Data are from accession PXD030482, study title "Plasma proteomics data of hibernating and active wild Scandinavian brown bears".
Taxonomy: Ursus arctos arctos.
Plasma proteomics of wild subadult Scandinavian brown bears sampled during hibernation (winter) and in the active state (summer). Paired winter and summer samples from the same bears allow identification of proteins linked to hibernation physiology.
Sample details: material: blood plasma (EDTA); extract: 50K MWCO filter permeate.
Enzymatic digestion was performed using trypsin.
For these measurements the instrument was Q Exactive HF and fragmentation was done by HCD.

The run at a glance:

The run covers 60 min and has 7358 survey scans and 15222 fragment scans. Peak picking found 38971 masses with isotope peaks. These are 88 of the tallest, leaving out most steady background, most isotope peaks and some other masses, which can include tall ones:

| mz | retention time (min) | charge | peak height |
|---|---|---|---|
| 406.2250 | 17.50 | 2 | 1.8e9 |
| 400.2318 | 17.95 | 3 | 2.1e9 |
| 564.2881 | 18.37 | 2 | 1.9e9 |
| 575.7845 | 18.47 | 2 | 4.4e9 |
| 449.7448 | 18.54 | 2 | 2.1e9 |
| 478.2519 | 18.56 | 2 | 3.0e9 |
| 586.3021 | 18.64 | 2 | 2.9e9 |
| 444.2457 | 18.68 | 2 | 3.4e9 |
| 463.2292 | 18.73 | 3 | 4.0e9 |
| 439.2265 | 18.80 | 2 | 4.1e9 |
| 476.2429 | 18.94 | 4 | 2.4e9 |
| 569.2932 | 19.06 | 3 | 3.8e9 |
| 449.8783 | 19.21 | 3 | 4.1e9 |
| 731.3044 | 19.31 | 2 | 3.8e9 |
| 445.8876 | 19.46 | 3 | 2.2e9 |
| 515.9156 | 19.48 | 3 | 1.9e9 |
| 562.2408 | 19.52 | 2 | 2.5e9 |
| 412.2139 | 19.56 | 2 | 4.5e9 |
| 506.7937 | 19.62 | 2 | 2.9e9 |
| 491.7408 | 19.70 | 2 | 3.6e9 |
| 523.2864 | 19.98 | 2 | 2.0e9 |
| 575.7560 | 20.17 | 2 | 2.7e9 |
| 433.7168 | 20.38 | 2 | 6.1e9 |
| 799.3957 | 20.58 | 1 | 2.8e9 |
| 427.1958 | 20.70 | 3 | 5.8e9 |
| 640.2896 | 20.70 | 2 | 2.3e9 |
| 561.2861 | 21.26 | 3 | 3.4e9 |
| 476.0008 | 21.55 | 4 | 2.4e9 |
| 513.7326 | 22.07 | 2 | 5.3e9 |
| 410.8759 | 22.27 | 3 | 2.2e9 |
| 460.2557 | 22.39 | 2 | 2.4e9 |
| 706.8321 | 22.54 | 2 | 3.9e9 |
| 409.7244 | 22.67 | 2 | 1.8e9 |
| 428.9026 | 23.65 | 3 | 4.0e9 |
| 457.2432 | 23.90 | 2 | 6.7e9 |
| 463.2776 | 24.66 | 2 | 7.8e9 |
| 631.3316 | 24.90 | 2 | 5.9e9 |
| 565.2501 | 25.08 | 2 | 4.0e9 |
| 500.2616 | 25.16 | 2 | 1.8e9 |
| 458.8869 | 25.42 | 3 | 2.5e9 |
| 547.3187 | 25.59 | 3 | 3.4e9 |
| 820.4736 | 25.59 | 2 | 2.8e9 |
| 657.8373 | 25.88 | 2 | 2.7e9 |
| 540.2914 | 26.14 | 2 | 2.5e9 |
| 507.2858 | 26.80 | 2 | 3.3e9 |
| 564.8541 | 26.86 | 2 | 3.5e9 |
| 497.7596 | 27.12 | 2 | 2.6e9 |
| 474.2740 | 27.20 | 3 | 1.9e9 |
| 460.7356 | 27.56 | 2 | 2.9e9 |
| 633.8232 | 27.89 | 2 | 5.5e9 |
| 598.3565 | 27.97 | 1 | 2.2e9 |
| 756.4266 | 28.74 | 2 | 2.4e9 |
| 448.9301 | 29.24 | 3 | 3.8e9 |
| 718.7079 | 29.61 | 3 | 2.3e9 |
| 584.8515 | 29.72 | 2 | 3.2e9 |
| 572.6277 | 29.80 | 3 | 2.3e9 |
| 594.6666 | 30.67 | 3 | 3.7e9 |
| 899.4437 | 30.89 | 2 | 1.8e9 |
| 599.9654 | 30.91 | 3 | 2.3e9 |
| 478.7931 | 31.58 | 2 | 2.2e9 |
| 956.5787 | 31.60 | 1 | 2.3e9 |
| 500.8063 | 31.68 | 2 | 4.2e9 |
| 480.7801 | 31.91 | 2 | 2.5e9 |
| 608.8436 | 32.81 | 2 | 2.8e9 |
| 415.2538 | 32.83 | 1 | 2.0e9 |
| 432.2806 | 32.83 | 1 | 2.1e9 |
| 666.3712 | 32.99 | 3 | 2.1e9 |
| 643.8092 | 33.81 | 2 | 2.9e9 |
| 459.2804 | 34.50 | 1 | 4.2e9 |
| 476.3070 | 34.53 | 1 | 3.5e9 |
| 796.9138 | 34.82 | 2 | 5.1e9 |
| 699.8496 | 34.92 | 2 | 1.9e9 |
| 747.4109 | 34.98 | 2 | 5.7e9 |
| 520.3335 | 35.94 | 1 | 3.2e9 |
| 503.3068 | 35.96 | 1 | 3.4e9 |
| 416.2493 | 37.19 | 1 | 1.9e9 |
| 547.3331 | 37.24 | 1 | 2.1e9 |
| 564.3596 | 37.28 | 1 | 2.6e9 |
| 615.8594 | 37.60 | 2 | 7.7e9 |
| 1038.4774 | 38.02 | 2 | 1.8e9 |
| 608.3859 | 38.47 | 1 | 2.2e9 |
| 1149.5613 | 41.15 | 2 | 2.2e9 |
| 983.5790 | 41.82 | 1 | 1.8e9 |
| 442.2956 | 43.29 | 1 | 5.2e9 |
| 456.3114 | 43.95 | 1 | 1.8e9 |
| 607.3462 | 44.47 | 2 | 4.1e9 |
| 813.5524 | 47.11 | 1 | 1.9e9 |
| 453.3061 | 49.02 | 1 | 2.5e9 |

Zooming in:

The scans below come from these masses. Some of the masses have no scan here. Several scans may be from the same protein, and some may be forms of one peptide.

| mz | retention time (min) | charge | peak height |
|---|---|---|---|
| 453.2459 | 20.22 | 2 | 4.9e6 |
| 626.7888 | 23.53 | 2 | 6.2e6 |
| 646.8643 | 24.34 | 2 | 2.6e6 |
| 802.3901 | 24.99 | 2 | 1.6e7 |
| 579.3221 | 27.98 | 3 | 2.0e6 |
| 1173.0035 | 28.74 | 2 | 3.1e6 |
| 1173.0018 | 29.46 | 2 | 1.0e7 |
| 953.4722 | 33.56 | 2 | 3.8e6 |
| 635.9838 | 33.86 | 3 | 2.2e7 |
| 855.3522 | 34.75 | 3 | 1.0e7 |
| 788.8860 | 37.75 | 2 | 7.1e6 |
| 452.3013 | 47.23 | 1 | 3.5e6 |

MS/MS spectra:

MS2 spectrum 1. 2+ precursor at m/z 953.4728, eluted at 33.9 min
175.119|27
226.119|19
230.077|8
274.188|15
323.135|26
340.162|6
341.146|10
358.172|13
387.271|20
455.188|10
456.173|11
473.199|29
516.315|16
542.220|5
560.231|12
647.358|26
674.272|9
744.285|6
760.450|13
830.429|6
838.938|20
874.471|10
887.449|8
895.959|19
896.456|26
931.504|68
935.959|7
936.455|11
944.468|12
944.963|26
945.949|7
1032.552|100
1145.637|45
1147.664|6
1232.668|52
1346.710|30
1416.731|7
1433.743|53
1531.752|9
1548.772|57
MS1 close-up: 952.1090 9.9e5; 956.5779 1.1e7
Best hit: N(deam)NKDSNSLTGNIMEIVR
Certainty: 0.55
Lower-ranked matches: NN(deam)KDSNSLTGNIMEIVR - 0.45
Explained peaks (first sequence): 175.12 -> y_1, 230.08 -> b_2, 274.19 -> y_2, 340.16 -> b_3-H2O, 341.15 -> b_3-NH3, 358.17 -> b_3, 387.27 -> y_3, 455.19 -> b_4-H2O, 456.17 -> b_4-NH3, 473.20 -> b_4, 516.32 -> y_4, 542.22 -> b_5-H2O, 560.23 -> b_5, 647.36 -> y_5, 674.27 -> b_6, 744.29 -> b_7-NH3, 830.43 -> y_15-NH3²⁺, 838.94 -> y_15²⁺, 887.45 -> y_16-NH3²⁺, 895.96 -> y_16²⁺, 896.46 -> y_16²⁺ isotope, 931.50 -> y_8, 944.47 -> precursor-H2O²⁺, 944.96 -> precursor-NH3²⁺, 1032.55 -> y_9, 1145.64 -> y_10, 1232.67 -> y_11, 1346.71 -> y_12, 1433.74 -> y_13, 1531.75 -> y_14-NH3, 1548.77 -> y_14

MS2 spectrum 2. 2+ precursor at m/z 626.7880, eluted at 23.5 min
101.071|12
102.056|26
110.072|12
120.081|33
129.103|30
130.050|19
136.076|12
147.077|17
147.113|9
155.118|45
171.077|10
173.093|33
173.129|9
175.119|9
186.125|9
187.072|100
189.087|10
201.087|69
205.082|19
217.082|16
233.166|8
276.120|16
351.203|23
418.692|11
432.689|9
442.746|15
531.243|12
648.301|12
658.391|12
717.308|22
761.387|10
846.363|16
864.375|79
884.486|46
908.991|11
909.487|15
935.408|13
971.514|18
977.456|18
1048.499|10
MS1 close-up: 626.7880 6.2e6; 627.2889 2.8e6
Best hit: TDGKEGEFIAEG
Certainty: 0.99
Explained peaks: 102.06 -> immonium E, 120.08 -> immonium F, 173.09 -> internal AE-CO, 186.13 -> internal GK, 187.07 -> y_2-H2O, 189.09 -> a_2, 201.09 -> internal AE, 205.08 -> y_2, 217.08 -> b_2, 276.12 -> y_3, 432.69 -> b_8²⁺, 531.24 -> b_5, 717.31 -> b_7, 846.36 -> b_8-H2O, 864.38 -> b_8, 977.46 -> b_9, 1048.50 -> b_10

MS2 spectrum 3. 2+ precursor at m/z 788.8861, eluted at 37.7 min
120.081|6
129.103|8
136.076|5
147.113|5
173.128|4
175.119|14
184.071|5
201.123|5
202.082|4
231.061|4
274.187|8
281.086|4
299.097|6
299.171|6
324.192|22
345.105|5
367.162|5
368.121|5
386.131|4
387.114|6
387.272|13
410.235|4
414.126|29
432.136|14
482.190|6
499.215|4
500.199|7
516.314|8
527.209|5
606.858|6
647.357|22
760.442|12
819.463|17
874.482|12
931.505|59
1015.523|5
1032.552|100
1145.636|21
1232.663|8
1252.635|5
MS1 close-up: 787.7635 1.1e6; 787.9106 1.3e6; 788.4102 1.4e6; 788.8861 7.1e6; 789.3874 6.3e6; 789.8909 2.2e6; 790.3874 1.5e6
Best hit: (fo)-DSNSLTGNIMEIVR
Certainty: 0.50
Lower-ranked matches: DS(fo)NSLTGNIMEIVR - 0.40
Explained peaks (first sequence): 173.13 -> internal SL-CO, 175.12 -> y_1, 184.07 -> internal SN-H2O, 201.12 -> internal SL, 202.08 -> internal SN, 231.06 -> b_2, 274.19 -> y_2, 345.11 -> b_3, 387.27 -> y_3, 414.13 -> b_4-H2O, 432.14 -> b_4, 516.31 -> y_4, 527.21 -> b_5-H2O, 647.36 -> y_5, 760.44 -> y_6, 874.48 -> y_7, 931.51 -> y_8, 1015.52 -> y_9-NH3, 1032.55 -> y_9, 1145.64 -> y_10, 1232.66 -> y_11

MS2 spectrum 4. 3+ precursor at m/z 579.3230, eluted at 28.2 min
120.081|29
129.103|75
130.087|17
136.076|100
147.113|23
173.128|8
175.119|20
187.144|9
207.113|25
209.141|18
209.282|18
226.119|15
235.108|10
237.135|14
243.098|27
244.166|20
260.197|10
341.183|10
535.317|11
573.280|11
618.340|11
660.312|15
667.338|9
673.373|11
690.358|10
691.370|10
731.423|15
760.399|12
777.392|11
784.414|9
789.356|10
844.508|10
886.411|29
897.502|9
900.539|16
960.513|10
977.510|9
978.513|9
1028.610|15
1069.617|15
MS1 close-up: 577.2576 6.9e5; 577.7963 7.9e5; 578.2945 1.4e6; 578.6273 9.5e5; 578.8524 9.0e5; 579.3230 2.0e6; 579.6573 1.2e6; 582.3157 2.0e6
Best hit: HVTLSEPQIIKWER
Certainty: 0.90
Explained peaks: 175.12 -> y_1, 209.14 -> a_2, 237.14 -> b_2, 535.32 -> y_8²⁺, 618.34 -> y_4, 667.34 -> b_6, 691.37 -> y_11-NH3²⁺, 731.42 -> y_5, 844.51 -> y_6, 1069.62 -> y_8

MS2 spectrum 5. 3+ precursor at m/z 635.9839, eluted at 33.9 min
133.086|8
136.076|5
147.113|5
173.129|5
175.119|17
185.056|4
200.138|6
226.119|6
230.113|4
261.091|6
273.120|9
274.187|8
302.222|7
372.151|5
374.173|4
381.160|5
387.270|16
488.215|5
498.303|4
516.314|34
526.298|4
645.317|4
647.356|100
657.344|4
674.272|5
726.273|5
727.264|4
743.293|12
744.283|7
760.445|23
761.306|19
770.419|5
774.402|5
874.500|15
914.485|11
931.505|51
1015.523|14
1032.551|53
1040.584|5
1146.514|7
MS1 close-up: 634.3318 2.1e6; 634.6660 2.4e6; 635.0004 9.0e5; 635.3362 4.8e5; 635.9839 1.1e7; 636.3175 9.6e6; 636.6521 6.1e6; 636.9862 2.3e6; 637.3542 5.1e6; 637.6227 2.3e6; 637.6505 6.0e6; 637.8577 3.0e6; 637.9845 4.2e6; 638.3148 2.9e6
Best hit: NN(deam)KDSNSLTGNIMEIVR
Certainty: 0.55
Lower-ranked matches: N(deam)NKDSNSLTGNIMEIVR - 0.30; NNKDSN(deam)SLTGNIMEIVR - 0.10
Explained peaks (first sequence): 175.12 -> y_1, 261.09 -> internal ME, 273.12 -> internal TGN, 274.19 -> y_2, 372.15 -> b_7-H2O²⁺, 374.17 -> internal IME, 381.16 -> b_7²⁺, 387.27 -> y_3, 488.22 -> internal NIME, 498.30 -> y_4-H2O, 516.31 -> y_4, 647.36 -> y_5, 674.27 -> b_6, 743.29 -> b_7-H2O, 744.28 -> b_7-NH3, 760.45 -> y_6, 761.31 -> b_7, 914.49 -> y_8-NH3, 931.51 -> y_8, 1015.52 -> y_9-NH3, 1032.55 -> y_9, 1146.51 -> b_11

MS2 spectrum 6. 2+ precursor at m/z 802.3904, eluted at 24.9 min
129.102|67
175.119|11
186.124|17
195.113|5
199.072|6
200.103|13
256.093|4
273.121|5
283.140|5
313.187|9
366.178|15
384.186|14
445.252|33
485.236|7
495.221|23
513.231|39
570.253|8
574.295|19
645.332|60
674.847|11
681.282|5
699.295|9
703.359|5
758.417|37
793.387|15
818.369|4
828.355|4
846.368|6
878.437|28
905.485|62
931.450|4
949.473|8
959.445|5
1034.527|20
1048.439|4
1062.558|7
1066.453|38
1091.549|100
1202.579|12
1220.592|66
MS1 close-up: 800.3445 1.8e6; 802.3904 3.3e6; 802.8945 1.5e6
Best hit: TD(-h2o)GKEGEFIAEGGGVR
Certainty: 0.55
Lower-ranked matches: T(-h2o)DGKEGEFIAEGGGVR - 0.35
Explained peaks (first sequence): 175.12 -> y_1, 186.12 -> internal GK, 199.07 -> b_2, 256.09 -> b_3, 283.14 -> internal D(-h2o)GK, 366.18 -> b_4-H2O, 384.19 -> b_4, 445.25 -> y_5, 485.24 -> a_5, 495.22 -> b_5-H2O, 513.23 -> b_5, 570.25 -> b_6, 574.30 -> y_6, 645.33 -> y_7, 674.85 -> y_13²⁺, 681.28 -> b_7-H2O, 699.30 -> b_7, 703.36 -> y_14²⁺, 758.42 -> y_8, 793.39 -> precursor-H2O²⁺, 818.37 -> a_8, 828.36 -> b_8-H2O, 846.37 -> b_8, 905.49 -> y_9, 931.45 -> a_9, 959.45 -> b_9, 1034.53 -> y_10, 1091.55 -> y_11, 1202.58 -> y_12-H2O, 1220.59 -> y_12

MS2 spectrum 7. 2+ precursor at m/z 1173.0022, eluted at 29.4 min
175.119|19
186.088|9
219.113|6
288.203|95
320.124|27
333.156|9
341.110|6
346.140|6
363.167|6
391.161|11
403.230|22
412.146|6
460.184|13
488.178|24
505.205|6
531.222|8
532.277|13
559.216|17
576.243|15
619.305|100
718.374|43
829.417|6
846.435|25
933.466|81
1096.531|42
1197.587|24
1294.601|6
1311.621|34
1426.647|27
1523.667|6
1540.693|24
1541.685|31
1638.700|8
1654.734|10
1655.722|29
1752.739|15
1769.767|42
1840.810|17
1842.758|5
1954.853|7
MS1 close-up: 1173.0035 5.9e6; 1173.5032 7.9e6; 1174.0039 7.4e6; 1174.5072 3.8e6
Best hit: GDFANANN(deam)NDNTYSQVSEDLR
Certainty: 0.60
Lower-ranked matches: GDFANANNN(deam)DNTYSQVSEDLR - 0.30; GDFANAN(deam)NNDNTYSQVSEDLR - 0.10
Explained peaks (first sequence): 175.12 -> y_1, 186.09 -> internal AN, 219.11 -> internal FA, 288.20 -> y_2, 320.12 -> b_3, 333.16 -> internal FAN, 363.17 -> a_4, 391.16 -> b_4, 403.23 -> y_3, 488.18 -> b_5-NH3, 505.21 -> b_5, 532.28 -> y_4, 559.22 -> b_6-NH3, 576.24 -> b_6, 619.31 -> y_5, 718.37 -> y_6, 846.44 -> y_7, 933.47 -> y_8, 1096.53 -> y_9, 1197.59 -> y_10, 1294.60 -> y_11-NH3, 1311.62 -> y_11, 1426.65 -> y_12, 1523.67 -> y_13-NH3, 1540.69 -> y_13, 1541.69 -> y_13 isotope, 1638.70 -> y_14-NH3, 1655.72 -> y_14, 1752.74 -> y_15-NH3, 1769.77 -> y_15, 1840.81 -> y_16, 1954.85 -> y_17

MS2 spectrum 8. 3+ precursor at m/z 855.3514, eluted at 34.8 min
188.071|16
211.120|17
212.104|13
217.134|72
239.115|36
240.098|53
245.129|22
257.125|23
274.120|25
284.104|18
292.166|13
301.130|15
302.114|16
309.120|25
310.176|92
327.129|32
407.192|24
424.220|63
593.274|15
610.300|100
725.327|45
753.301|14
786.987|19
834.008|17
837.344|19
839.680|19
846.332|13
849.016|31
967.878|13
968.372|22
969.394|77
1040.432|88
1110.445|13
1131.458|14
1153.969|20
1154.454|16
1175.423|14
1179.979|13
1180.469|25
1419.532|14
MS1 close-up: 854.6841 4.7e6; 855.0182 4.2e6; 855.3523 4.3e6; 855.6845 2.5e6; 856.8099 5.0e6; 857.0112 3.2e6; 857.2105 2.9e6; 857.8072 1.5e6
Best hit: QQSACKETDWPFCADEDWNYK
Certainty: 0.90
Explained peaks: 217.13 -> internal PF-CO, 239.12 -> b_2-H2O, 240.10 -> b_2-NH3, 245.13 -> internal PF, 257.13 -> b_2, 274.12 -> internal DW-CO, 292.17 -> y_2-H2O, 301.13 -> internal WN, 302.11 -> internal DW, 310.18 -> y_2, 327.13 -> b_3-NH3, 407.19 -> y_3-NH3, 424.22 -> y_3, 593.27 -> y_4-NH3, 610.30 -> y_4, 725.33 -> y_5, 837.34 -> y_6-NH3, 969.39 -> y_7, 1040.43 -> y_8

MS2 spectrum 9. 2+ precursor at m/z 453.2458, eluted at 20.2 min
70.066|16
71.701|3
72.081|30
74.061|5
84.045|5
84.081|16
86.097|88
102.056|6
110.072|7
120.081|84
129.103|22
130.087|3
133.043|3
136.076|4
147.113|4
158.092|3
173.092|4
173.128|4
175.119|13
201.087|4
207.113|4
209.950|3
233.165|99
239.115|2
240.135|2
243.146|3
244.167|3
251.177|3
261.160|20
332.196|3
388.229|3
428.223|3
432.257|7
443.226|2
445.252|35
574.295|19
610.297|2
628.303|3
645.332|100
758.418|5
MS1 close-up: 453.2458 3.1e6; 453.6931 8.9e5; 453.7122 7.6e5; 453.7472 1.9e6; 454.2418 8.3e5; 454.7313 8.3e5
Best hit: FIAEGGGVR
Certainty: 0.99
Explained peaks: 72.08 -> immonium V, 84.05 -> immonium E-H2O, 86.10 -> immonium L/I, 102.06 -> immonium E, 120.08 -> immonium F, 158.09 -> y_1-NH3, 173.09 -> internal AE-CO, 175.12 -> y_1, 201.09 -> internal AE, 233.17 -> a_2, 243.15 -> b_2-H2O, 261.16 -> b_2, 332.20 -> b_3, 388.23 -> y_4, 428.22 -> y_5-NH3, 443.23 -> b_4-H2O, 445.25 -> y_5, 574.30 -> y_6, 628.30 -> y_7-NH3, 645.33 -> y_7, 758.42 -> y_8

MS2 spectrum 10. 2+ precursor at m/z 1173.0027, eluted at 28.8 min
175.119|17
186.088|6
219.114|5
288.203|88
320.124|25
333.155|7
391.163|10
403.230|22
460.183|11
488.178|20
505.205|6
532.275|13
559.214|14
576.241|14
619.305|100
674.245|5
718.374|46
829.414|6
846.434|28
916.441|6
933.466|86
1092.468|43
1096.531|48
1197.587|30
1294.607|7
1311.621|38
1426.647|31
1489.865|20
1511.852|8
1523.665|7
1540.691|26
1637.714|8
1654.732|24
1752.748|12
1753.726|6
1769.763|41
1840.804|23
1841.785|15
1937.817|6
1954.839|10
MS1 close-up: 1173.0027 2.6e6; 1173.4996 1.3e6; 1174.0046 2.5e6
Best hit: GDFANAN(deam)NNDNTYSQVSEDLR
Certainty: 0.99
Explained peaks: 175.12 -> y_1, 186.09 -> internal AN, 219.11 -> internal FA, 288.20 -> y_2, 320.12 -> b_3, 333.16 -> internal FAN, 391.16 -> b_4, 403.23 -> y_3, 488.18 -> b_5-NH3, 505.21 -> b_5, 532.28 -> y_4, 559.21 -> b_6-NH3, 576.24 -> b_6, 619.31 -> y_5, 674.25 -> b_7-NH3, 718.37 -> y_6, 829.41 -> y_7-NH3, 846.43 -> y_7, 916.44 -> y_8-NH3, 933.47 -> y_8, 1096.53 -> y_9, 1197.59 -> y_10, 1311.62 -> y_11, 1426.65 -> y_12, 1523.67 -> y_13-NH3, 1540.69 -> y_13, 1637.71 -> y_14-NH3, 1654.73 -> y_14, 1752.75 -> y_15-NH3, 1769.76 -> y_15, 1840.80 -> y_16, 1937.82 -> y_17-NH3, 1954.84 -> y_17

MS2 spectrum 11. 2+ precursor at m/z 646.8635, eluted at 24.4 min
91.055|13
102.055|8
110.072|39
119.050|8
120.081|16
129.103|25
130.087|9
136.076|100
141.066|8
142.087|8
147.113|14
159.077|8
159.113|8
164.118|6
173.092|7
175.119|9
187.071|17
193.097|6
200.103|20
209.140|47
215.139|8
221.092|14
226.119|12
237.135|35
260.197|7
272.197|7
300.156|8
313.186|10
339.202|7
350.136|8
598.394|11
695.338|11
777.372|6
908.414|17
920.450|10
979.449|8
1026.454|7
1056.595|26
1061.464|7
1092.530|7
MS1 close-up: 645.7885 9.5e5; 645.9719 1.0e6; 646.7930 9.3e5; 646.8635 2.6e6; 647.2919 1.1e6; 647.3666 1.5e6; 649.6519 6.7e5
Best hit: HVTLS(fo)EPQIIK
Certainty: 0.55
Lower-ranked matches: HVT(fo)LSEPQIIK - 0.30
Explained peaks (first sequence): 102.06 -> immonium E, 110.07 -> immonium H, 129.10 -> y_1-H2O, 130.09 -> y_1-NH3, 147.11 -> y_1, 209.14 -> a_2, 237.14 -> b_2, 260.20 -> y_2, 339.20 -> internal PQI, 598.39 -> y_5, 695.34 -> b_6, 920.45 -> b_8, 1056.60 -> y_9

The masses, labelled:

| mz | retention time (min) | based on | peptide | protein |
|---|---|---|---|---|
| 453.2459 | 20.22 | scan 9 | FIAEGGGVR | Fibrinogen alpha chain (A0A452RFM8) |
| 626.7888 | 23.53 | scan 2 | TDGKEGEFIAEG | Fibrinogen alpha chain (A0A452RFM8) |
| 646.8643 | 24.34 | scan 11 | HVTLS(fo)EPQIIK (site uncertain) | B2M |
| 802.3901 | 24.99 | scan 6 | TD(-h2o)GKEGEFIAEGGGVR (site uncertain) | Fibrinogen alpha chain (A0A452RFM8) |
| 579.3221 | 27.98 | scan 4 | HVTLSEPQIIKWER | B2M |
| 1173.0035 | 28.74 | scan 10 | GDFANAN(deam)NNDNTYSQVSEDLR | Fibrinogen alpha chain (A0A452RFM8) |
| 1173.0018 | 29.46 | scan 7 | GDFANANN(deam)NDNTYSQVSEDLR (site uncertain) | Fibrinogen alpha chain (A0A452RFM8) |
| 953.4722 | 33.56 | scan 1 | N(deam)NKDSNSLTGNIMEIVR (site uncertain) | Fibrinogen alpha chain (A0A452RFM8) |
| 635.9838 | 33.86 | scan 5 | NN(deam)KDSNSLTGNIMEIVR (site uncertain) | Fibrinogen alpha chain (A0A452RFM8) |
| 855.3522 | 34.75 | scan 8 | QQSACKETDWPFCADEDWNYK | Fibrinogen alpha chain (A0A452RFM8) |
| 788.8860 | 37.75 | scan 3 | (fo)-DSNSLTGNIMEIVR (site uncertain) | Fibrinogen alpha chain (A0A452RFM8) |
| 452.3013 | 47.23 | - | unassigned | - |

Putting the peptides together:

- Scans 1, 2, 3, 5, 6, 7, 8, 9 and 10: 7 peptides of Fibrinogen alpha chain (A0A452RFM8, Ursus americanus). These scans cover residues 20-35, 43-63 and 98-135 of its 1064 residues.
- Scans 4 and 11: 2 peptides of Beta-2-microglobulin (B2M, A0A452RW07, Ursus americanus). These scans cover residues 103-116 of its 118 residues.